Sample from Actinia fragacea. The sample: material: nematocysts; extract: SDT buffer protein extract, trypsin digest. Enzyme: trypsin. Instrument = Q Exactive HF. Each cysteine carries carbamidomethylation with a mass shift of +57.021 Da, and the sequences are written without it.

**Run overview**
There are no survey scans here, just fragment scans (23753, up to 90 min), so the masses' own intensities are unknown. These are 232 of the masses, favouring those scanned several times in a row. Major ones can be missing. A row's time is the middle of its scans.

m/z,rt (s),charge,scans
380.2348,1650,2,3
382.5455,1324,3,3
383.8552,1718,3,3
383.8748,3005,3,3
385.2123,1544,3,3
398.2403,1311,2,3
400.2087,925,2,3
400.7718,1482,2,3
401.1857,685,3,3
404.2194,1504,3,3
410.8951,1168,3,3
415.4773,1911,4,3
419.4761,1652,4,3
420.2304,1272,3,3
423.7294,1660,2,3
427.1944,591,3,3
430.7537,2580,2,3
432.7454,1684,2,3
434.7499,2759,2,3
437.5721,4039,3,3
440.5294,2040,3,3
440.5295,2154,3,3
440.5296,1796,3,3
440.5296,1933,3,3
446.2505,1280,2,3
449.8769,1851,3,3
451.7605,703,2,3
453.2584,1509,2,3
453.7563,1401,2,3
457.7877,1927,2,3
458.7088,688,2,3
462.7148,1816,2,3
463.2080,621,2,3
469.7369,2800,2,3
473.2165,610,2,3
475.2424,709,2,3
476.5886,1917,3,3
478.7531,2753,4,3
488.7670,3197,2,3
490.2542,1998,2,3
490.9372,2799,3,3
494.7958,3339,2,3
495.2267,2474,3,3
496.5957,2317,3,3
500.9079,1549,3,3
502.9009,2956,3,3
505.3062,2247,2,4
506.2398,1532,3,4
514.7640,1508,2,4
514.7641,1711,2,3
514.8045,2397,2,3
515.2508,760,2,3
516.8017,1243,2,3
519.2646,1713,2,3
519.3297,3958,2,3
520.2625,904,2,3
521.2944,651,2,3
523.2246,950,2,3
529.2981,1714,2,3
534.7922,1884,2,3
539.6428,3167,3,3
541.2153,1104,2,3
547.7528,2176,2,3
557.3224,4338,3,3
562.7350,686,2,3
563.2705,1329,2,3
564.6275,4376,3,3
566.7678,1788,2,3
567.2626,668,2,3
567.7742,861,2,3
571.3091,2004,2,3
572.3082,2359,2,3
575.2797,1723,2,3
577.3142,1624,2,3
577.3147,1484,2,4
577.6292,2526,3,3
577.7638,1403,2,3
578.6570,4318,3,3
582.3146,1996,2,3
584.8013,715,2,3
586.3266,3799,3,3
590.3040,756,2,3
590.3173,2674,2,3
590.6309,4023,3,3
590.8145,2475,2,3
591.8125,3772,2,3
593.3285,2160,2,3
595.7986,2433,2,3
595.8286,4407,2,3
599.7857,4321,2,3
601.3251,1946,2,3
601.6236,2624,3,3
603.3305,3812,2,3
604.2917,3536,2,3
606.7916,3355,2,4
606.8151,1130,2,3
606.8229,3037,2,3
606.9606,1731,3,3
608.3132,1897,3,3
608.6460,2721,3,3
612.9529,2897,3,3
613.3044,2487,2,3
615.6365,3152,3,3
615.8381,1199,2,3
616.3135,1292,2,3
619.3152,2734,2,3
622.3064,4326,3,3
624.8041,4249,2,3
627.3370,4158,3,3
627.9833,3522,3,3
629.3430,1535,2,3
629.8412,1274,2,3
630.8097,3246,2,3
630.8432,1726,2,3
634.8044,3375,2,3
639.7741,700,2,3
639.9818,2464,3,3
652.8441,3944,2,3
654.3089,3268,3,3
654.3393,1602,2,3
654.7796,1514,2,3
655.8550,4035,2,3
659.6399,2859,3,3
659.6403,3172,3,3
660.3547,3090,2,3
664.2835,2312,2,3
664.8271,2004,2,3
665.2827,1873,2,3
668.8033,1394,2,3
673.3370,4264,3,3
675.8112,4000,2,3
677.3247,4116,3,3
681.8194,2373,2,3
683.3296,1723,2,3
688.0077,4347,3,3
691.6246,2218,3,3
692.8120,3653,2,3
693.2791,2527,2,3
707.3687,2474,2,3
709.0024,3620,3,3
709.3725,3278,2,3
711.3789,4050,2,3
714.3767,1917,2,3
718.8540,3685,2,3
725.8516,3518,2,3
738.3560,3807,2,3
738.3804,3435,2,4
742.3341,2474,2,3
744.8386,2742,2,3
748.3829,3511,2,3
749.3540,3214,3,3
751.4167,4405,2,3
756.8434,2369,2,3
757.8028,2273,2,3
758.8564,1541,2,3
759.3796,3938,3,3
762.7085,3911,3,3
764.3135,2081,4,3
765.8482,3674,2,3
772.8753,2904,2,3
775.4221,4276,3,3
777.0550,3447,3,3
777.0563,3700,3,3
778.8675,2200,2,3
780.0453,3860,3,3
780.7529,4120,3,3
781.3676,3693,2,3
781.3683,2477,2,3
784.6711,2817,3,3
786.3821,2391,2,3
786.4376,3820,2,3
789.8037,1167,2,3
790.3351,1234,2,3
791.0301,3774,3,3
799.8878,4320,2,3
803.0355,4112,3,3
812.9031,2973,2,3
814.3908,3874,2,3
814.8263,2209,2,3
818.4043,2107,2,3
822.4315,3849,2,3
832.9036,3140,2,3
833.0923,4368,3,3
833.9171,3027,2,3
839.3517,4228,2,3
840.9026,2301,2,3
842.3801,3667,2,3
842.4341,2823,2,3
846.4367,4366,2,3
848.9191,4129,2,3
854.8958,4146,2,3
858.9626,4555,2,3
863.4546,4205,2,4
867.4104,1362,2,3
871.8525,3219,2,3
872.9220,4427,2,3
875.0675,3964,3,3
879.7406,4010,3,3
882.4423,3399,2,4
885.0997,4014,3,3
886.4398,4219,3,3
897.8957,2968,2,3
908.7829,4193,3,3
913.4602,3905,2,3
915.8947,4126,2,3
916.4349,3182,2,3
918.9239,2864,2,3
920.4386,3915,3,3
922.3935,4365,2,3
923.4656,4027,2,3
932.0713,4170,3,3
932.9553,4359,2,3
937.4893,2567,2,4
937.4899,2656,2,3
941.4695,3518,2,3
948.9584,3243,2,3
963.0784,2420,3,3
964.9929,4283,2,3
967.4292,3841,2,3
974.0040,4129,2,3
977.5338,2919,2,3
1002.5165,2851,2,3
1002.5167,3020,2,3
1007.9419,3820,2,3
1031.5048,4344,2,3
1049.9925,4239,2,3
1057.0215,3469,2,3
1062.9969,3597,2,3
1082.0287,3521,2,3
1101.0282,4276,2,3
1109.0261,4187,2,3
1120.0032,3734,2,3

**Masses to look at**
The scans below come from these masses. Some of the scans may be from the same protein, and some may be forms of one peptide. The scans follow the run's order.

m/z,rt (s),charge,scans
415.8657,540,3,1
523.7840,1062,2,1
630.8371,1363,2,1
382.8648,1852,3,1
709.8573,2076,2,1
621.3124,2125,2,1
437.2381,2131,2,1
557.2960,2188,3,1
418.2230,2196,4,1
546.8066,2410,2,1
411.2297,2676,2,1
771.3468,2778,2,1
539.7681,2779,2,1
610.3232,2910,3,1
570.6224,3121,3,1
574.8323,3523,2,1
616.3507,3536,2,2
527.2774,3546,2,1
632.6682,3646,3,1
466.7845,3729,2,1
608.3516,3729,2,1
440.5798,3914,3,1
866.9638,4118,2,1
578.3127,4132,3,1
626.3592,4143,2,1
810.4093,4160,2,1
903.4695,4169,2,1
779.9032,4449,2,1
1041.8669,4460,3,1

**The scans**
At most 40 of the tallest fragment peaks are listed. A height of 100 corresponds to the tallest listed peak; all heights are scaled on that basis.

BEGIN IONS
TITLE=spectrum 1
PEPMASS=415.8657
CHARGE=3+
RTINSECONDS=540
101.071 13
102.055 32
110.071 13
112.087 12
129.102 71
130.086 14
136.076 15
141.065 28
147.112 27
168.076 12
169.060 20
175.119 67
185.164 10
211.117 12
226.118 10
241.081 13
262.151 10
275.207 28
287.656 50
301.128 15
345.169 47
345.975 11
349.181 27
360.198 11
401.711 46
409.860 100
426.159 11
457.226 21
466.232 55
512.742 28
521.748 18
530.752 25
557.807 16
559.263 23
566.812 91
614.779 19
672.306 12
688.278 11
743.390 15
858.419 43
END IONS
Rank 1: QGEEIDRQDR (confident, 99%)
Source protein: Uncharacterized protein LOC116304716 (LOC116304716, A0A6P8ITL4, Actinia tenebrosa)
Annotation: 175.12 -> y1+ +R; 287.66 -> y4++ +RQD; 345.17 -> y5++ +D; 401.71 -> y6++ +I; 466.23 -> y7++ +E; 530.75 -> y8++ +E; 559.26 -> y9++ +G; 672.31 -> y5-NH3+; 457.23 -> y7-H2O++; 521.75 -> y8-H2O++; 168.08 -> b2-H2O+; 169.06 -> b2-NH3+; 426.16 -> b4-H2O+; 101.07 -> a1+; 409.86 -> precursor-H2O+++; 102.06 -> imm(E); 112.09 -> imm(R-NH3)

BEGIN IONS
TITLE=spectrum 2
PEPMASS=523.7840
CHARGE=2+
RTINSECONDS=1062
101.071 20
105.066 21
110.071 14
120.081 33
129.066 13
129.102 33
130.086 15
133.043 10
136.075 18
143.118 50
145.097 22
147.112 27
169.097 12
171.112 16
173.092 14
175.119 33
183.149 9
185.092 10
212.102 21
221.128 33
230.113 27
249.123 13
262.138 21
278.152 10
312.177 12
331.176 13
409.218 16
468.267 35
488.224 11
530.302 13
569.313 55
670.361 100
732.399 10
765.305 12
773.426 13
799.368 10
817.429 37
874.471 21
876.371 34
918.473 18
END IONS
Rank 1: TATGSVLQNR (probable, 90%)
Source protein: Radial spoke head protein 9 homolog (LOC116301125, A0A6P8IGX5, Actinia tenebrosa)
Annotation: 175.12 -> y1+ +R; 530.30 -> y4+ +LQN; 773.43 -> y7+ +GSV; 874.47 -> y8+ +T; 173.09 -> b2+ +TA; 145.10 -> a2+; 101.07 -> imm(Q)

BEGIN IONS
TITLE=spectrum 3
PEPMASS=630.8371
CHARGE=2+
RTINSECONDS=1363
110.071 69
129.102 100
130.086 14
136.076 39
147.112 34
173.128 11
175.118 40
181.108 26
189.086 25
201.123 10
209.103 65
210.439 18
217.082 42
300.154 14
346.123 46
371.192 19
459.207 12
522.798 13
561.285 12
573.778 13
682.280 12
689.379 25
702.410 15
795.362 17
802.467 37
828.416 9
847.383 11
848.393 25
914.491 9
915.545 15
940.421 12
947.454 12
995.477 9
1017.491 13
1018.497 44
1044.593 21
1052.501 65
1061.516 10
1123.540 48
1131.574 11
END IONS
Rank 1: SEEILKEEGVK (confident, 99%)
Source protein: Dihydrolipoyl dehydrogenase (LOC116287806, A0A6P8H1U8, Actinia tenebrosa)
Annotation: 147.11 -> y1+ +K; 561.29 -> y5+; 689.38 -> y6+ +K; 802.47 -> y7+ +L; 915.55 -> y8+ +I; 1044.59 -> y9+ +E; 522.80 -> y9++; 217.08 -> b2+ +SE; 346.12 -> b3+ +E; 459.21 -> b4+ +I; 129.10 -> y1-H2O+; 130.09 -> y1-NH3+; 189.09 -> a2+

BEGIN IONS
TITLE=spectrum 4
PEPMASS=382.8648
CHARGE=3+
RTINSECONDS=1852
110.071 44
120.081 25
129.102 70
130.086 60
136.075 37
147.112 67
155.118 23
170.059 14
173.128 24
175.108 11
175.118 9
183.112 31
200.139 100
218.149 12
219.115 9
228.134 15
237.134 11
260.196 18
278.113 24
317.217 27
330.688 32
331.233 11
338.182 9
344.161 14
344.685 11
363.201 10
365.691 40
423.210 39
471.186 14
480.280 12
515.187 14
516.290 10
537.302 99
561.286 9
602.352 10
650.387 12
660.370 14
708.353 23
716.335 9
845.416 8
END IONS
Rank 1: TTVHFDDLAK (confident, 99%)
Source protein: Cholesterol 24-hydroxylase (LOC116291041, A0A6P8HMZ7, Actinia tenebrosa)
Annotation: 147.11 -> y1+ +K; 218.15 -> y2+ +A; 331.23 -> y3+ +L; 561.29 -> y5+ +DD; 708.35 -> y6+ +F; 845.42 -> y7+ +H; 423.21 -> y7++; 129.10 -> y1-H2O+; 130.09 -> y1-NH3+; 200.14 -> y2-H2O+; 175.11 -> a2+; 338.18 -> int. TVH; 515.19 -> int. HFDD; 110.07 -> imm(H); 120.08 -> imm(F)

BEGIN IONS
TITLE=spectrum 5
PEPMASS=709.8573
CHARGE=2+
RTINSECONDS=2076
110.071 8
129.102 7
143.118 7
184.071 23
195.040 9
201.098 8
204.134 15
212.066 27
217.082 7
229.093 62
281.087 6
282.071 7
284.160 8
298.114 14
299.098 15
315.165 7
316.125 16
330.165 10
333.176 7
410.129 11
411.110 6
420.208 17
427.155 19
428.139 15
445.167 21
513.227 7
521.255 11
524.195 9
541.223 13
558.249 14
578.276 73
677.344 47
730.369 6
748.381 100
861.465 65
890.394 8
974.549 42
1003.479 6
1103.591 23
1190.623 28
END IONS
Rank 1: NNSELIAVGTSEGK (confident, 99%)
Source protein: Uncharacterized protein LOC116294664 isoform X1 (LOC116294664, A0A6P8HZX9, Actinia tenebrosa)
Annotation: 204.13 -> y2+ +GK; 333.18 -> y3+ +E; 420.21 -> y4+ +S; 521.26 -> y5+ +T; 578.28 -> y6+ +G; 677.34 -> y7+ +V; 748.38 -> y8+ +A; 861.47 -> y9+ +I; 974.55 -> y10+ +L; 1103.59 -> y11+ +E; 1190.62 -> y12+ +S; 229.09 -> b2+ +NN; 316.13 -> b3+ +S; 445.17 -> b4+ +E; 558.25 -> b5+ +L; 129.10 -> y1-H2O+; 315.17 -> y3-H2O+; 730.37 -> y8-H2O+; 212.07 -> b2-NH3+; 298.11 -> b3-H2O+; 299.10 -> b3-NH3+; 427.16 -> b4-H2O+; 428.14 -> b4-NH3+; 541.22 -> b5-NH3+; 201.10 -> a2+; 217.08 -> int. SE; 330.17 -> int. SEL

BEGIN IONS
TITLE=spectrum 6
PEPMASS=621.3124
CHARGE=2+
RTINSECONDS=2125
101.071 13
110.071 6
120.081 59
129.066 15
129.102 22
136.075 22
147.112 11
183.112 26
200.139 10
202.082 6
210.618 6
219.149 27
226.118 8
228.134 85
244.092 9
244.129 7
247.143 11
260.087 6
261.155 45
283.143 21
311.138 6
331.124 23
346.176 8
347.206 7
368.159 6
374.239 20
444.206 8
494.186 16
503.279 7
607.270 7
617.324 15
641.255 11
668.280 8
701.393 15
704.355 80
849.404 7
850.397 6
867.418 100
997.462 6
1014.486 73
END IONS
Rank 1: GAVFYSNEINK (confident, 99%)
Source protein: Saccharopine dehydrogenase-like oxidoreductase (LOC116292468, A0A6P8HSK2, Actinia tenebrosa)
Annotation: 147.11 -> y1+ +K; 261.16 -> y2+ +N; 374.24 -> y3+ +I; 503.28 -> y4+ +E; 617.32 -> y5+ +N; 704.36 -> y6+ +S; 867.42 -> y7+ +Y; 1014.49 -> y8+ +F; 129.07 -> b2+ +GA; 228.13 -> b3+ +V; 129.10 -> y1-H2O+; 244.13 -> y2-NH3+; 849.40 -> y7-H2O+; 850.40 -> y7-NH3+; 997.46 -> y8-NH3+; 101.07 -> a2+; 200.14 -> a3+; 202.08 -> int. SN; 219.15 -> int. VF-CO; 244.09 -> int. NE; 247.14 -> int. VF; 283.14 -> int. FY-CO; 311.14 -> int. FY; 331.12 -> int. SNE; 444.21 -> int. SNEI; 494.19 -> int. YSNE; 120.08 -> imm(F); 136.08 -> imm(Y)

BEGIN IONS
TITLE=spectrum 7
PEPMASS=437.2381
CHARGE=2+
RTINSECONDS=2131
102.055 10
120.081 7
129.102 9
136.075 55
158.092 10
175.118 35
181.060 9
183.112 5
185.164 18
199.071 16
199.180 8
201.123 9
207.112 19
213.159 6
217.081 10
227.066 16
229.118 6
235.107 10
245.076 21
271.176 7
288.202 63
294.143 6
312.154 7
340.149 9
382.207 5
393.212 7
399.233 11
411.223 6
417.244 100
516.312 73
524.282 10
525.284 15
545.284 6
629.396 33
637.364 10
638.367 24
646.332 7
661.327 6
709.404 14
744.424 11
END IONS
Rank 1: EDLVEIR (confident, 99%)
Source protein: 60S acidic ribosomal protein P0 (LOC116299765, A0A6P8IEL0, Actinia tenebrosa)
Annotation: 175.12 -> y1+ +R; 288.20 -> y2+ +I; 417.24 -> y3+ +E; 516.31 -> y4+ +V; 629.40 -> y5+ +L; 744.42 -> y6+ +D; 245.08 -> b2+ +ED; 158.09 -> y1-NH3+; 271.18 -> y2-NH3+; 399.23 -> y3-H2O+; 227.07 -> b2-H2O+; 340.15 -> b3-H2O+; 102.06 -> a1+; 217.08 -> a2+; 185.16 -> int. LV-CO; 201.12 -> int. DL-CO; 213.16 -> int. LV; 229.12 -> int. DL

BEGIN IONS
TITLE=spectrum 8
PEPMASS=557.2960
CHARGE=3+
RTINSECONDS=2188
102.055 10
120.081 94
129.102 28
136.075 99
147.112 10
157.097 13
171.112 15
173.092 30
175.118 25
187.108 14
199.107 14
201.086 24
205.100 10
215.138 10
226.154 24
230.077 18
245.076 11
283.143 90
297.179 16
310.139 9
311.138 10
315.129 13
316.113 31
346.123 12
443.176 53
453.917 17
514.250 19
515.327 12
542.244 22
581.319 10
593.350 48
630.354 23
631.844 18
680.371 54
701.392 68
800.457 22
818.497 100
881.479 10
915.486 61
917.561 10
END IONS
Rank 1: FYPTEDVPKPLAHR (confident, 99%)
Source protein: Large ribosomal subunit protein eL6 (LOC116291922, A0A6P8HF32, Actinia tenebrosa)
Annotation: 175.12 -> y1+ +R; 593.35 -> y5+; 297.18 -> y5++; 818.50 -> y7+ +PK; 917.56 -> y8+ +V; 581.32 -> y10++ +ED; 631.84 -> y11++ +T; 680.37 -> y12++ +P; 453.92 -> y12+++; 311.14 -> b2+ +FY; 283.14 -> a2+; 171.11 -> int. PT-CO; 199.11 -> int. PT; 226.15 -> int. PK; 245.08 -> int. ED; 346.12 -> int. TED; 443.18 -> int. PTED; 542.24 -> int. PTEDV; 102.06 -> imm(E); 120.08 -> imm(F); 136.08 -> imm(Y)

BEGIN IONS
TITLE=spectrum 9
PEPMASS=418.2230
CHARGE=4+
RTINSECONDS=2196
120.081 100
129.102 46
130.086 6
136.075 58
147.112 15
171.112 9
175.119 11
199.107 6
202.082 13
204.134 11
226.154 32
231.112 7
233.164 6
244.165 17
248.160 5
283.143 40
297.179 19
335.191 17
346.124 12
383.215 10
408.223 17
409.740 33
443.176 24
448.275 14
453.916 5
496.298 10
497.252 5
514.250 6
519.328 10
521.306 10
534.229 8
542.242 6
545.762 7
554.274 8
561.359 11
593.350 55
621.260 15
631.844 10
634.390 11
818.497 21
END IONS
The same neutral mass as scan 8, at another charge and at about the same time. The peaks in common include scan 8's y1+, y5+, y5++, y7+, y11++ and y12+++.
Rank 1: FYPTEDVPKPLAHR (confident, 99%)
Source protein: Large ribosomal subunit protein eL6 (LOC116291922, A0A6P8HF32, Actinia tenebrosa)
Annotation: 175.12 -> y1+ +R; 383.22 -> y3+ +AH; 496.30 -> y4+ +L; 593.35 -> y5+ +P; 297.18 -> y5++; 818.50 -> y7+ +PK; 631.84 -> y11++; 453.92 -> y12+++ +P; 283.14 -> a2+; 171.11 -> int. PT-CO; 199.11 -> int. PT; 226.15 -> int. PK; 346.12 -> int. TED; 443.18 -> int. PTED; 542.24 -> int. PTEDV; 120.08 -> imm(F); 136.08 -> imm(Y)

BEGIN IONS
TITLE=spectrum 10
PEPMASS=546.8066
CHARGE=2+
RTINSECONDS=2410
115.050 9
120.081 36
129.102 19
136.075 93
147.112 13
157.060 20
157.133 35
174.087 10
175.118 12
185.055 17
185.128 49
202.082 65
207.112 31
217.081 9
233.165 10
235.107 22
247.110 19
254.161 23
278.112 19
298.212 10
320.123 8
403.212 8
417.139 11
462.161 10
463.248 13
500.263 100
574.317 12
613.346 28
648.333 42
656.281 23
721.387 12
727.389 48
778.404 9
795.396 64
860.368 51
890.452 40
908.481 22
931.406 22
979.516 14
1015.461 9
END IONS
Rank 1: IAIFGQTGTGK (confident, 99%)
Source protein: Uncharacterized protein LOC116304716 (LOC116304716, A0A6P8ITL4, Actinia tenebrosa)
Annotation: 147.11 -> y1+ +K; 463.25 -> y5+; 648.33 -> y7+ +GQ; 795.40 -> y8+ +F; 908.48 -> y9+ +I; 979.52 -> y10+ +A; 185.13 -> b2+ +IA; 298.21 -> b3+ +I; 129.10 -> y1-H2O+; 157.13 -> a2+; 120.08 -> imm(F)

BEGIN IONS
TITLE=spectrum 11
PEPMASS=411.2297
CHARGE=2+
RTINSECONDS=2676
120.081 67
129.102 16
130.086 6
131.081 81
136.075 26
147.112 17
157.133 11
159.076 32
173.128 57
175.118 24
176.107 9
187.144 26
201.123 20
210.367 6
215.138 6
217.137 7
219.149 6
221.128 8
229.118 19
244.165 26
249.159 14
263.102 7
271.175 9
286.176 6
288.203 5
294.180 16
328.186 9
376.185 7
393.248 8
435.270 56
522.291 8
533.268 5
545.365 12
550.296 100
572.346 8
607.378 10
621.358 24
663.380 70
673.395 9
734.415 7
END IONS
Rank 1: SAIDFIR (confident, 99%)
Source protein: Cholesterol 24-hydroxylase (LOC116291041, A0A6P8HMZ7, Actinia tenebrosa)
Annotation: 175.12 -> y1+ +R; 288.20 -> y2+ +I; 435.27 -> y3+ +F; 550.30 -> y4+ +D; 663.38 -> y5+ +I; 734.42 -> y6+ +A; 159.08 -> b2+ +SA; 271.18 -> y2-NH3+; 533.27 -> y4-NH3+; 131.08 -> a2+; 244.17 -> a3+; 201.12 -> int. ID-CO; 229.12 -> int. ID; 263.10 -> int. DF; 376.19 -> int. IDF; 120.08 -> imm(F)

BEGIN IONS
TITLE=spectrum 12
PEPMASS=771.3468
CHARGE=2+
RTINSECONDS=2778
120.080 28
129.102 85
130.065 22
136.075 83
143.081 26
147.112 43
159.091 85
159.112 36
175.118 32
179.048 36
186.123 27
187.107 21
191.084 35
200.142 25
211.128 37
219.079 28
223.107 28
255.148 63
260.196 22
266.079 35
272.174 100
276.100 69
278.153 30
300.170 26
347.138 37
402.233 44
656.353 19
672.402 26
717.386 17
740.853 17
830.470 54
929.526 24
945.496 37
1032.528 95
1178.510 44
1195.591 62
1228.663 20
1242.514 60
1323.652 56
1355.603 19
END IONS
Rank 1: WLSEECM[Oxidation]QAIMK (probable, 90%)
Source protein: Enoyl-CoA delta isomerase 2, mitochondrial-like (LOC116303967, A0A6P8IT68, Actinia tenebrosa)
Annotation: 147.11 -> y1+ +K; 278.15 -> y2+ +M; 1242.51 -> y10+; 1355.60 -> y11+ +L; 300.17 -> b2+ +WL; 129.10 -> y1-H2O+; 1178.51 -> y10-CH4SO+; 272.17 -> a2+; 347.14 -> int. M[Oxidation]QA; 159.09 -> imm(W)

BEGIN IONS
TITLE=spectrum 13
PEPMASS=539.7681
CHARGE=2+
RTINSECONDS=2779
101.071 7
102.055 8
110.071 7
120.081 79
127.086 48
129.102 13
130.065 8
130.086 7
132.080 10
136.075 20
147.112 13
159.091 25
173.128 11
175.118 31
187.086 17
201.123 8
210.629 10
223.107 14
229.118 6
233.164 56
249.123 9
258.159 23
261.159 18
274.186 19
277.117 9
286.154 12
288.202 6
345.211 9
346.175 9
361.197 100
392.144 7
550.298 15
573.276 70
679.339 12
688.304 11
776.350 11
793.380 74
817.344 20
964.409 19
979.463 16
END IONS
Rank 1: VWNEFEVR (confident, 99%)
Source protein: Pre-mRNA-splicing factor SYF1-like (LOC116304949, A0A6P8IXF7, Actinia tenebrosa)
Annotation: 175.12 -> y1+ +R; 274.19 -> y2+ +V; 550.30 -> y4+ +FE; 679.34 -> y5+ +E; 793.38 -> y6+ +N; 979.46 -> y7+ +W; 286.15 -> b2+ +VW; 776.35 -> y6-NH3+; 258.16 -> a2+; 102.06 -> imm(E); 120.08 -> imm(F); 159.09 -> imm(W)

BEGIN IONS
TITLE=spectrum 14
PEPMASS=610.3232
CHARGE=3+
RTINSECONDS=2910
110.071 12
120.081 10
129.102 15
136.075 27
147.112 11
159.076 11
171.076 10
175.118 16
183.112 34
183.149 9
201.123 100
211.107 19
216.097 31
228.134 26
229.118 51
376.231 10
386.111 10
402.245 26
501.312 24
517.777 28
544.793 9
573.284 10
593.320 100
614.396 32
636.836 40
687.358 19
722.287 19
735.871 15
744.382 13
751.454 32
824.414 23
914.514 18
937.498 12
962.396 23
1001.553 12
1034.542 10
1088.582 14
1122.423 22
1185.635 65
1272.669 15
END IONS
Rank 1: EVLNTSPSSYHLVLNR (confident, 99%)
Source protein: Acyltransferase (LOC116303487, A0A6P8IPD9, Actinia tenebrosa)
Annotation: 175.12 -> y1+ +R; 402.25 -> y3+ +LN; 501.31 -> y4+ +V; 614.40 -> y5+ +L; 751.45 -> y6+ +H; 376.23 -> y6++; 914.51 -> y7+ +Y; 1001.55 -> y8+ +S; 1088.58 -> y9+ +S; 544.79 -> y9++; 1185.64 -> y10+ +P; 593.32 -> y10++; 1272.67 -> y11+ +S; 636.84 -> y11++; 687.36 -> y12++ +T; 744.38 -> y13++ +N; 229.12 -> b2+ +EV; 735.87 -> y13-NH3++; 211.11 -> b2-H2O+; 201.12 -> a2+; 216.10 -> int. NT; 228.13 -> int. LN; 110.07 -> imm(H); 136.08 -> imm(Y)

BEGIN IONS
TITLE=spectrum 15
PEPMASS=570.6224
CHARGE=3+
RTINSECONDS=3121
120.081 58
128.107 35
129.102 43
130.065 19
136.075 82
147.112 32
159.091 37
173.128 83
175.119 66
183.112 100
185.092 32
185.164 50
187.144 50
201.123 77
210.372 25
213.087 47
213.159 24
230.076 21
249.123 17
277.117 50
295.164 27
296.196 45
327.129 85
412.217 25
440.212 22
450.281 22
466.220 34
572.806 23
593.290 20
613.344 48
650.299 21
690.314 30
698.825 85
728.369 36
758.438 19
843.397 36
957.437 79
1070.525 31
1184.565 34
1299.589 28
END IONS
Rank 1: VTLPDNLNDDYFKR (confident, 99%)
Source protein: Large ribosomal subunit protein eL6 (LOC116291922, A0A6P8HF32, Actinia tenebrosa)
Annotation: 175.12 -> y1+ +R; 450.28 -> y3+ +FK; 613.34 -> y4+ +Y; 728.37 -> y5+ +D; 843.40 -> y6+ +D; 957.44 -> y7+ +N; 1070.53 -> y8+ +L; 1184.57 -> y9+ +N; 1299.59 -> y10+ +D; 650.30 -> y10++; 698.83 -> y11++ +P; 466.22 -> y11+++; 201.12 -> b2+ +VT; 690.31 -> y11-NH3++; 183.11 -> b2-H2O+; 296.20 -> b3-H2O+; 173.13 -> a2+; 185.09 -> int. PD-CO; 213.09 -> int. PD; 230.08 -> int. DN; 327.13 -> int. PDN; 440.21 -> int. LPDN; 120.08 -> imm(F); 136.08 -> imm(Y)

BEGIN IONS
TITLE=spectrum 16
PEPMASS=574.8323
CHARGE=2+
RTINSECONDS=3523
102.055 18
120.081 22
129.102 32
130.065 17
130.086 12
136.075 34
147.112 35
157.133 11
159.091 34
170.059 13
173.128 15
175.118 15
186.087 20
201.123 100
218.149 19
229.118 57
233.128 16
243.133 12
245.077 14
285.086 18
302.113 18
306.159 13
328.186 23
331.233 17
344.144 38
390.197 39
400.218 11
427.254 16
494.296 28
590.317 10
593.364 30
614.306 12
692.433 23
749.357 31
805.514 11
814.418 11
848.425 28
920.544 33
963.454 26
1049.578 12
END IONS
Rank 1: VEDLVVYLAK (confident, 99%)
Source protein: Uncharacterized protein LOC116294664 isoform X1 (LOC116294664, A0A6P8HZX9, Actinia tenebrosa)
Annotation: 147.11 -> y1+ +K; 218.15 -> y2+ +A; 331.23 -> y3+ +L; 494.30 -> y4+ +Y; 593.36 -> y5+ +V; 692.43 -> y6+ +V; 805.51 -> y7+ +L; 920.54 -> y8+ +D; 1049.58 -> y9+ +E; 229.12 -> b2+ +VE; 344.14 -> b3+ +D; 129.10 -> y1-H2O+; 130.09 -> y1-NH3+; 201.12 -> a2+; 245.08 -> int. ED; 328.19 -> int. DLV; 427.25 -> int. DLVV; 102.06 -> imm(E); 136.08 -> imm(Y)

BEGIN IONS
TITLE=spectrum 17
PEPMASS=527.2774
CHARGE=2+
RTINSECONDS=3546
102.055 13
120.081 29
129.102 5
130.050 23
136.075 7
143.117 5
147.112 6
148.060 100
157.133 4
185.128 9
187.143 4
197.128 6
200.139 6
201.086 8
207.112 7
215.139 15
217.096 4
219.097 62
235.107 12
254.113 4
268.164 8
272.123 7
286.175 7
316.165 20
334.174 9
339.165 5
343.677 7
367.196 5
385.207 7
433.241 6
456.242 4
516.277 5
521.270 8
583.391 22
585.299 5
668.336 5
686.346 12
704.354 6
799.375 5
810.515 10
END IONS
Rank 1: FSVVSTTLAE (confident, 99%)
Source protein: Saccharopine dehydrogenase-like oxidoreductase (LOC116292468, A0A6P8HSK2, Actinia tenebrosa)
Annotation: 148.06 -> y1+ +E; 219.10 -> y2+ +A; 235.11 -> b2+ +FS; 334.17 -> b3+ +V; 433.24 -> b4+ +V; 130.05 -> y1-H2O+; 201.09 -> y2-H2O+; 217.10 -> b2-H2O+; 316.17 -> b3-H2O+; 704.35 -> b7-H2O+; 207.11 -> a2+; 157.13 -> int. LA-CO; 185.13 -> int. LA; 187.14 -> int. TL-CO; 197.13 -> int. TL-H2O; 215.14 -> int. TL; 268.16 -> int. SVV-H2O; 286.18 -> int. SVV; 102.06 -> imm(E); 120.08 -> imm(F)

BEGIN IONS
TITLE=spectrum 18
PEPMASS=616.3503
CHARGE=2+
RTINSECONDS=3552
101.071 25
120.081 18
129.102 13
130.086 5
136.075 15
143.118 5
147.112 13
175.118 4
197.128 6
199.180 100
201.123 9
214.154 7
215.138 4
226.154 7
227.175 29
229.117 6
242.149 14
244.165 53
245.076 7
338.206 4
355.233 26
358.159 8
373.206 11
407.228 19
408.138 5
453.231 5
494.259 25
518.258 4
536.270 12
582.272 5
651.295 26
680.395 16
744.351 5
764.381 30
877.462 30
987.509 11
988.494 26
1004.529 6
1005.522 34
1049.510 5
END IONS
Rank 1: LIQLLDEYPK (confident, 99%)
Source protein: 60S acidic ribosomal protein P0 (LOC116299765, A0A6P8IEL0, Actinia tenebrosa)
Annotation: 147.11 -> y1+ +K; 244.17 -> y2+ +P; 407.23 -> y3+ +Y; 536.27 -> y4+ +E; 651.30 -> y5+ +D; 764.38 -> y6+ +L; 877.46 -> y7+ +L; 1005.52 -> y8+ +Q; 227.18 -> b2+ +LI; 355.23 -> b3+ +Q; 129.10 -> y1-H2O+; 130.09 -> y1-NH3+; 226.15 -> y2-H2O+; 518.26 -> y4-H2O+; 987.51 -> y8-H2O+; 988.49 -> y8-NH3+; 494.26 -> y8-H2O++; 338.21 -> b3-NH3+; 199.18 -> a2+; 201.12 -> int. LD-CO; 214.15 -> int. IQ-CO; 229.12 -> int. LD; 242.15 -> int. IQ; 245.08 -> int. DE; 358.16 -> int. LDE; 408.14 -> int. DEY; 101.07 -> imm(Q); 136.08 -> imm(Y)

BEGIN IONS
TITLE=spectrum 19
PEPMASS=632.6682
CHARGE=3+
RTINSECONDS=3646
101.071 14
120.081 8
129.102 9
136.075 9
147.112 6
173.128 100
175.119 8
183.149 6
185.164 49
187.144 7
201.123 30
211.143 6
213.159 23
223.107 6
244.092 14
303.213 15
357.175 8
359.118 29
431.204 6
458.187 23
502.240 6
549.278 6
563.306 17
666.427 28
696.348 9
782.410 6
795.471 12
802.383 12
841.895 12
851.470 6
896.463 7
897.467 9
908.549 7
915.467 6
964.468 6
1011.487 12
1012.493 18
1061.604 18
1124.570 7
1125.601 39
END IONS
Rank 1: TVDDQVLPLISNVAHM[Oxidation]K (probable, 90%)
Source protein: Large ribosomal subunit protein eL6 (LOC116291922, A0A6P8HF32, Actinia tenebrosa)
Annotation: 147.11 -> y1+ +K; 431.20 -> y3+ +HM[Oxidation]; 502.24 -> y4+ +A; 802.38 -> y7+ +SNV; 915.47 -> y8+ +I; 1125.60 -> y10+ +PL; 563.31 -> y10++; 201.12 -> b2+ +TV; 129.10 -> y1-H2O+; 851.47 -> y8-CH4SO+; 1061.60 -> y10-CH4SO+; 782.41 -> y14-NH3++; 173.13 -> a2+; 359.12 -> int. DDQ; 458.19 -> int. VDDQ; 101.07 -> imm(Q)
Probable second peptide in the scan: LVAADGNEIDSLFMDKR, 3+, precursor 631.98. Ions: 175.12 -> y1+; 213.16 -> b2+; 303.21 -> y2+; 549.28 -> y4+; 696.35 -> y5+; 896.46 -> y7+; 1011.49 -> y8+; 1124.57 -> y9+

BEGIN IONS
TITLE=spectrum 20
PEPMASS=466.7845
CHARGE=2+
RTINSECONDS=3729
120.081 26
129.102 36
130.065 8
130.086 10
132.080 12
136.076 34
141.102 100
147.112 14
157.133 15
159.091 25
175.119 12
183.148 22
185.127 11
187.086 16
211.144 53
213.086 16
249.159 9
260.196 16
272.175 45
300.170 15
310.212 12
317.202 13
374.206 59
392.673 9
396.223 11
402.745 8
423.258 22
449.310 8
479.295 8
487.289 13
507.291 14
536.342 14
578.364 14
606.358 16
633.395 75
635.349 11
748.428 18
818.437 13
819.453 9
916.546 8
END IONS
Rank 1: IWPLYLK (probable, 90%)
Source protein: Pre-mRNA-splicing factor SYF1-like (LOC116304949, A0A6P8IXF7, Actinia tenebrosa)
Annotation: 147.11 -> y1+ +K; 260.20 -> y2+ +L; 423.26 -> y3+ +Y; 536.34 -> y4+ +L; 633.40 -> y5+ +P; 317.20 -> y5++; 300.17 -> b2+ +IW; 129.10 -> y1-H2O+; 130.09 -> y1-NH3+; 272.18 -> a2+; 374.21 -> int. PLY; 487.29 -> int. PLYL; 136.08 -> imm(Y); 159.09 -> imm(W)

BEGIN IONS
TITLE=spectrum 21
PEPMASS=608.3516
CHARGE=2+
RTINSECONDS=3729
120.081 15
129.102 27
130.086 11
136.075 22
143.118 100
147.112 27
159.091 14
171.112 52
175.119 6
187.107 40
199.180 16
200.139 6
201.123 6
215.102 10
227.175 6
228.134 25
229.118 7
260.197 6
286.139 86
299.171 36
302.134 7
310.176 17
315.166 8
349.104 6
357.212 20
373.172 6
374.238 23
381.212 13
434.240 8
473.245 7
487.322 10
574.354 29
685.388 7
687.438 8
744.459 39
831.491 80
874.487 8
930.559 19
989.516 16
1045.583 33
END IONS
Rank 1: GIDVSGISLNLK (confident, 99%)
Source protein: Dihydrolipoyl dehydrogenase (LOC116287806, A0A6P8H1U8, Actinia tenebrosa)
Annotation: 147.11 -> y1+ +K; 260.20 -> y2+ +L; 374.24 -> y3+ +N; 487.32 -> y4+ +L; 574.35 -> y5+ +S; 687.44 -> y6+ +I; 744.46 -> y7+ +G; 831.49 -> y8+ +S; 930.56 -> y9+ +V; 1045.58 -> y10+ +D; 171.11 -> b2+ +GI; 286.14 -> b3+ +D; 129.10 -> y1-H2O+; 130.09 -> y1-NH3+; 357.21 -> y3-NH3+; 143.12 -> a2+; 187.11 -> int. VS; 200.14 -> int. LN-CO; 201.12 -> int. IS; 215.10 -> int. DV; 228.13 -> int. LN; 229.12 -> int. ID; 302.13 -> int. DVS; 315.17 -> int. SLN

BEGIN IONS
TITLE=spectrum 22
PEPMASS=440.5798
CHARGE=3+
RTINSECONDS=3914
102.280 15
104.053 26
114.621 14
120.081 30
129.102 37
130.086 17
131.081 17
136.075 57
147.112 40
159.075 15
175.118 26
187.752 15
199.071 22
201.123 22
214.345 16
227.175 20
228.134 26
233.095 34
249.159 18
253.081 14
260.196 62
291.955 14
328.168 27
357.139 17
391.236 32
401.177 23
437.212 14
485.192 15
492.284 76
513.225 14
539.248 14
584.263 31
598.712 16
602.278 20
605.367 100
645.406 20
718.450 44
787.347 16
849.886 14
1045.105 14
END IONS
Rank 1: VGASESALLTMLK (confident, 99%)
Source protein: 60S acidic ribosomal protein P0 (LOC116299765, A0A6P8IEL0, Actinia tenebrosa)
Annotation: 147.11 -> y1+ +K; 260.20 -> y2+ +L; 391.24 -> y3+ +M; 492.28 -> y4+ +T; 605.37 -> y5+ +L; 718.45 -> y6+ +L; 228.13 -> b3+ +VGA; 602.28 -> b7+; 130.09 -> y1-NH3+; 513.23 -> b6-H2O+; 584.26 -> b7-H2O+; 129.10 -> a2+; 131.08 -> int. AS-CO; 159.08 -> int. AS; 227.18 -> int. LL; 233.10 -> int. TM; 104.05 -> imm(M)

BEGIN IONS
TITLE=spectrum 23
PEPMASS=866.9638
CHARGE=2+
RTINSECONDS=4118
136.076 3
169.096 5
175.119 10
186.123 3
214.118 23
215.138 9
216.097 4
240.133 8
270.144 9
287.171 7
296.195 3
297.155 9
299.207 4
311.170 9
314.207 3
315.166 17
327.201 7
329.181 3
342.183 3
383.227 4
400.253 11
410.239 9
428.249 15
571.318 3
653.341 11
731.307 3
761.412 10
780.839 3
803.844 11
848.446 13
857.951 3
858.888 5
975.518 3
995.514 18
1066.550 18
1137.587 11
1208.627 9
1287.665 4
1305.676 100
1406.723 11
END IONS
Rank 1: GGVLTPAAAFSGTSLIDR (confident, 99%)
Source protein: Saccharopine dehydrogenase-like oxidoreductase (LOC116292468, A0A6P8HSK2, Actinia tenebrosa)
Annotation: 175.12 -> y1+ +R; 761.41 -> y7+; 848.45 -> y8+ +S; 995.51 -> y9+ +F; 1066.55 -> y10+ +A; 1137.59 -> y11+ +A; 1208.63 -> y12+ +A; 1305.68 -> y13+ +P; 653.34 -> y13++; 1406.72 -> y14+ +T; 214.12 -> b3+ +GGV; 327.20 -> b4+ +L; 428.25 -> b5+ +T; 1287.67 -> y13-H2O+; 410.24 -> b5-H2O+; 186.12 -> a3+; 299.21 -> a4+; 400.25 -> a5+; 857.95 -> precursor-H2O++; 169.10 -> int. PA; 215.14 -> int. LT; 240.13 -> int. PAA; 270.14 -> int. TPA; 296.20 -> int. VLT-H2O; 311.17 -> int. PAAA; 314.21 -> int. VLT; 383.23 -> int. LTPA

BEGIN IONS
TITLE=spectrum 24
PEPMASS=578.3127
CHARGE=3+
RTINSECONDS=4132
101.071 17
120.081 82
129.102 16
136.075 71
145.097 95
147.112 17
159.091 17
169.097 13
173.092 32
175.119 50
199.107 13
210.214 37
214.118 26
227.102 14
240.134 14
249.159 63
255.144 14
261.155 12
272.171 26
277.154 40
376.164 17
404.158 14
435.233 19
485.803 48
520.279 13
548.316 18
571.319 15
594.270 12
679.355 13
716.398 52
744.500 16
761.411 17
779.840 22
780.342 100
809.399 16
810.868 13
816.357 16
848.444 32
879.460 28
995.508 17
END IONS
Same neutral mass as scan 23, in a different charge state and at about the same time. The peaks in common include that scan's b3+, y1+, y7+, y8+ and y9+.
Rank 1: GGVLTPAAAFSGTSLIDR (probable, 90%)
Source protein: Saccharopine dehydrogenase-like oxidoreductase (LOC116292468, A0A6P8HSK2, Actinia tenebrosa)
Annotation: 175.12 -> y1+ +R; 761.41 -> y7+; 848.44 -> y8+ +S; 995.51 -> y9+ +F; 214.12 -> b3+ +GGV; 120.08 -> imm(F)

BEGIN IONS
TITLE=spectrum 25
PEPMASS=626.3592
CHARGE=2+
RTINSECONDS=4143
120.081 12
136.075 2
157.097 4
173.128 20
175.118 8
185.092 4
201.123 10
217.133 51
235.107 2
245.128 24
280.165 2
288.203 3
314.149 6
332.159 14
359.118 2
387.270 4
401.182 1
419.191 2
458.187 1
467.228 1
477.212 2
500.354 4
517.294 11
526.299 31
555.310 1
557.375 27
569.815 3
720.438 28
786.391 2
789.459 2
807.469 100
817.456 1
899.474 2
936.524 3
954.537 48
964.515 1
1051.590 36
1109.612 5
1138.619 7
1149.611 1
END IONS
Rank 1: ISPFSYGLVLR (confident, 99%)
Source protein: 60S acidic ribosomal protein P0 (LOC116299765, A0A6P8IEL0, Actinia tenebrosa)
Annotation: 175.12 -> y1+ +R; 288.20 -> y2+ +L; 387.27 -> y3+ +V; 500.35 -> y4+ +L; 557.38 -> y5+ +G; 720.44 -> y6+ +Y; 807.47 -> y7+ +S; 954.54 -> y8+ +F; 1051.59 -> y9+ +P; 526.30 -> y9++; 1138.62 -> y10+ +S; 569.82 -> y10++; 201.12 -> b2+ +IS; 964.52 -> b9+; 789.46 -> y7-H2O+; 936.52 -> y8-H2O+; 517.29 -> y9-H2O++; 280.17 -> b3-H2O+; 173.13 -> a2+; 157.10 -> int. SP-CO; 185.09 -> int. SP; 217.13 -> int. PF-CO; 235.11 -> int. FS; 245.13 -> int. PF; 314.15 -> int. SPF-H2O; 332.16 -> int. SPF; 419.19 -> int. SPFS; 120.08 -> imm(F); 136.08 -> imm(Y)

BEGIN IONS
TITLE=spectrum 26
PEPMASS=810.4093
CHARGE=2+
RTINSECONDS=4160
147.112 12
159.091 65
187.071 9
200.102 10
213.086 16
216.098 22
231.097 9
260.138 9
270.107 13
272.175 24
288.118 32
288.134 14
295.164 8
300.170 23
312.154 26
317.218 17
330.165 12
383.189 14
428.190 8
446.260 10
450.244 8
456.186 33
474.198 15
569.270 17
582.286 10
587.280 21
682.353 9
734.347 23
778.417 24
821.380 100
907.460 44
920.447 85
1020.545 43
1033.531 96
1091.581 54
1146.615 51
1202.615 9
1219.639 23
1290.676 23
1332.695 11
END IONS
Rank 1: DATWLLVSCQEGLK (confident, 99%)
Source protein: Uncharacterized protein LOC116294664 isoform X1 (LOC116294664, A0A6P8HZX9, Actinia tenebrosa)
Annotation: 147.11 -> y1+ +K; 317.22 -> y3+ +GL; 446.26 -> y4+ +E; 734.35 -> y6+ +CQ; 821.38 -> y7+ +S; 920.45 -> y8+ +V; 1033.53 -> y9+ +L; 1146.62 -> y10+ +L; 1332.70 -> y11+ +W; 187.07 -> b2+ +DA; 288.12 -> b3+ +T; 474.20 -> b4+ +W; 587.28 -> b5+ +L; 270.11 -> b3-H2O+; 456.19 -> b4-H2O+; 569.27 -> b5-H2O+; 682.35 -> b6-H2O+; 260.14 -> int. TW-CO; 272.18 -> int. WL-CO; 288.13 -> int. TW; 300.17 -> int. WL; 159.09 -> imm(W)

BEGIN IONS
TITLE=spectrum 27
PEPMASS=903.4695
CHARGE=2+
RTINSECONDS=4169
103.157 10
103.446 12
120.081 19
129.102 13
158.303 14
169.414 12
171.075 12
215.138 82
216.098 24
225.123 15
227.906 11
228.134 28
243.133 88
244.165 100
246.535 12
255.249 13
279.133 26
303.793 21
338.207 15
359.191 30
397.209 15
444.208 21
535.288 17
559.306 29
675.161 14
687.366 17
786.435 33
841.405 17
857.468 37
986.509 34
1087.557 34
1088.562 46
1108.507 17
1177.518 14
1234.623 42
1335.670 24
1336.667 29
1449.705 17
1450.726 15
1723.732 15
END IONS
Rank 1: EIINTFTEAVQTVDPK at M+1 (confident, 99%)
Source protein: Pre-mRNA-splicing factor SYF1-like (LOC116304949, A0A6P8IXF7, Actinia tenebrosa)
Annotation: 244.17 -> y2+ +PK; 359.19 -> y3+ +D; 559.31 -> y5+ +TV; 687.37 -> y6+ +Q; 786.44 -> y7+ +V; 857.47 -> y8+ +A; 986.51 -> y9+ +E; 1087.56 -> y10+ +T; 1234.62 -> y11+ +F; 1335.67 -> y12+ +T; 1449.71 -> y13+ +N; 243.13 -> b2+ +EI; 129.10 -> y1-H2O+; 225.12 -> b2-H2O+; 338.21 -> b3-H2O+; 215.14 -> a2+; 216.10 -> int. NT; 228.13 -> int. IN; 444.21 -> int. QTVD; 120.08 -> imm(F); 1088.56 -> y10+ 13C; 1336.67 -> y12+ 13C

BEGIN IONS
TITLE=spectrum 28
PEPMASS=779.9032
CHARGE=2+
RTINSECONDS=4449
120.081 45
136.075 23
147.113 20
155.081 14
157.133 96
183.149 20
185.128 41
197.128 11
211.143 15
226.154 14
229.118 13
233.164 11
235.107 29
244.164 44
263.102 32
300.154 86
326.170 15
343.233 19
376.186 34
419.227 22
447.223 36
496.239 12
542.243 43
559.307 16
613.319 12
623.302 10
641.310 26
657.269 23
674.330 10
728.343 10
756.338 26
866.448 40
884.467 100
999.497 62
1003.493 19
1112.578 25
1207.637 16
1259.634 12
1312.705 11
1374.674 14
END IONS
Rank 1: no reliable match

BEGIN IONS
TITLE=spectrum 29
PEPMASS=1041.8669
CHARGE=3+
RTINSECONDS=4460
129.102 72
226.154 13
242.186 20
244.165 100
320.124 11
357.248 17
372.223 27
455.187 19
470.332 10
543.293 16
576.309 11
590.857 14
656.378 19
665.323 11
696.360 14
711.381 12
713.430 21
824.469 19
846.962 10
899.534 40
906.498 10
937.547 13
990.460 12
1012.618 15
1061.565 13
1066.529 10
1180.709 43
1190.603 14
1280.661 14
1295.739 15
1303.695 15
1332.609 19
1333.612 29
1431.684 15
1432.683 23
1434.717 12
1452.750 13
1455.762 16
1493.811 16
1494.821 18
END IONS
Rank 1: LKPGGNEPICTLTASECDPAIGCLVLIPK (confident, 99%)
Source protein: Uncharacterized protein LOC116294664 isoform X1 (LOC116294664, A0A6P8HZX9, Actinia tenebrosa)
Annotation: 244.17 -> y2+ +PK; 357.25 -> y3+ +I; 470.33 -> y4+ +L; 899.53 -> y8+; 1012.62 -> y9+ +I; 1180.71 -> y11+ +PA; 590.86 -> y11++; 1295.74 -> y12+ +D; 1455.76 -> y13+ +C; 242.19 -> b2+ +LK; 696.36 -> b7+; 906.50 -> b9+ +PI; 1066.53 -> b10+ +C; 1280.66 -> b12+ +TL; 1452.75 -> b14+ +TA; 129.10 -> y1-H2O+; 226.15 -> y2-H2O+; 455.19 -> int. PGGNE

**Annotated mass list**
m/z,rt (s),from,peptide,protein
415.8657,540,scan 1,QGEEIDRQDR,Uncharacterized protein LOC116304716 (A0A6P8ITL4)
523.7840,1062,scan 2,TATGSVLQNR,Radial spoke head protein 9 homolog (A0A6P8IGX5)
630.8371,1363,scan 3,SEEILKEEGVK,Dihydrolipoyl dehydrogenase (A0A6P8H1U8)
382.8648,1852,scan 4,TTVHFDDLAK,Cholesterol 24-hydroxylase (A0A6P8HMZ7)
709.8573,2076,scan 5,NNSELIAVGTSEGK,Uncharacterized protein LOC116294664 isoform X1 (A0A6P8HZX9)
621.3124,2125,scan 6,GAVFYSNEINK,Saccharopine dehydrogenase-like oxidoreductase (A0A6P8HSK2)
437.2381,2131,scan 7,EDLVEIR,60S acidic ribosomal protein P0 (A0A6P8IEL0)
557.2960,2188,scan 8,FYPTEDVPKPLAHR,Large ribosomal subunit protein eL6 (A0A6P8HF32)
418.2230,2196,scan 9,FYPTEDVPKPLAHR,Large ribosomal subunit protein eL6 (A0A6P8HF32)
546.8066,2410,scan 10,IAIFGQTGTGK,Uncharacterized protein LOC116304716 (A0A6P8ITL4)
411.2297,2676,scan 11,SAIDFIR,Cholesterol 24-hydroxylase (A0A6P8HMZ7)
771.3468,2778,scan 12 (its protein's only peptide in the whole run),WLSEECM[Oxidation]QAIMK,"Enoyl-CoA delta isomerase 2, mitochondrial-like (A0A6P8IT68) (rests on one peptide)"
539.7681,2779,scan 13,VWNEFEVR,Pre-mRNA-splicing factor SYF1-like (A0A6P8IXF7)
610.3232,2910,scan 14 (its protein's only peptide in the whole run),EVLNTSPSSYHLVLNR,Acyltransferase (A0A6P8IPD9) (rests on one peptide)
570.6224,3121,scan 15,VTLPDNLNDDYFKR,Large ribosomal subunit protein eL6 (A0A6P8HF32)
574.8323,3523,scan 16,VEDLVVYLAK,Uncharacterized protein LOC116294664 isoform X1 (A0A6P8HZX9)
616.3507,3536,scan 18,LIQLLDEYPK,60S acidic ribosomal protein P0 (A0A6P8IEL0)
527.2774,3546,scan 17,FSVVSTTLAE,Saccharopine dehydrogenase-like oxidoreductase (A0A6P8HSK2)
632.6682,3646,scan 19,TVDDQVLPLISNVAHM[Oxidation]K,Large ribosomal subunit protein eL6 (A0A6P8HF32)
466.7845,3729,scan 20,IWPLYLK,Pre-mRNA-splicing factor SYF1-like (A0A6P8IXF7)
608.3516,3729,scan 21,GIDVSGISLNLK,Dihydrolipoyl dehydrogenase (A0A6P8H1U8)
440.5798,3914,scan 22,VGASESALLTMLK,60S acidic ribosomal protein P0 (A0A6P8IEL0)
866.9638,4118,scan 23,GGVLTPAAAFSGTSLIDR,Saccharopine dehydrogenase-like oxidoreductase (A0A6P8HSK2)
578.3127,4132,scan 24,GGVLTPAAAFSGTSLIDR,Saccharopine dehydrogenase-like oxidoreductase (A0A6P8HSK2)
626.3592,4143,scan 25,ISPFSYGLVLR,60S acidic ribosomal protein P0 (A0A6P8IEL0)
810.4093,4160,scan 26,DATWLLVSCQEGLK,Uncharacterized protein LOC116294664 isoform X1 (A0A6P8HZX9)
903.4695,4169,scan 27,EIINTFTEAVQTVDPK at M+1,Pre-mRNA-splicing factor SYF1-like (A0A6P8IXF7)
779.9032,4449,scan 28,unknown,-
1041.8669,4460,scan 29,LKPGGNEPICTLTASECDPAIGCLVLIPK,Uncharacterized protein LOC116294664 isoform X1 (A0A6P8HZX9)

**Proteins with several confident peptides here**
- Scans 1 and 10: 2 peptides of Uncharacterized protein LOC116304716 (LOC116304716, A0A6P8ITL4, Actinia tenebrosa). These scans cover residues 47-57 and 133-142 of its 323 residues.
- Scans 3 and 21: 2 peptides of Dihydrolipoyl dehydrogenase (LOC116287806, A0A6P8H1U8, Actinia tenebrosa). These scans cover residues 112-123 and 407-417 of its 511 residues.
- Scans 4 and 11: 2 peptides of Cholesterol 24-hydroxylase (LOC116291041, A0A6P8HMZ7, Actinia tenebrosa). These scans cover residues 247-253 and 344-353 of its 498 residues.
- Scans 5, 16, 26 and 29: 4 peptides of Uncharacterized protein LOC116294664 isoform X1 (LOC116294664, A0A6P8HZX9, Actinia tenebrosa). These scans cover residues 11-39, 111-124, 149-162 and 576-585 of its 626 residues.
- Scans 6, 17, 23 and 24: 3 peptides of Saccharopine dehydrogenase-like oxidoreductase (LOC116292468, A0A6P8HSK2, Actinia tenebrosa). These scans cover residues 229-239, 393-410 and 418-427 of its 427 residues.
- Scans 7, 18, 22 and 25: 4 peptides of 60S acidic ribosomal protein P0 (LOC116299765, A0A6P8IEL0, Actinia tenebrosa). These scans cover residues 17-26, 93-99 and 167-190 of its 317 residues.
- Scans 8, 9, 15 and 19: 3 peptides of Large ribosomal subunit protein eL6 (LOC116291922, A0A6P8HF32, Actinia tenebrosa). These scans cover residues 72-85, 159-172 and 203-219 of its 239 residues.
- Scans 13, 20 and 27: 3 peptides of Pre-mRNA-splicing factor SYF1-like (LOC116304949, A0A6P8IXF7, Actinia tenebrosa). These scans cover residues 145-151, 370-385 and 703-710 of its 853 residues.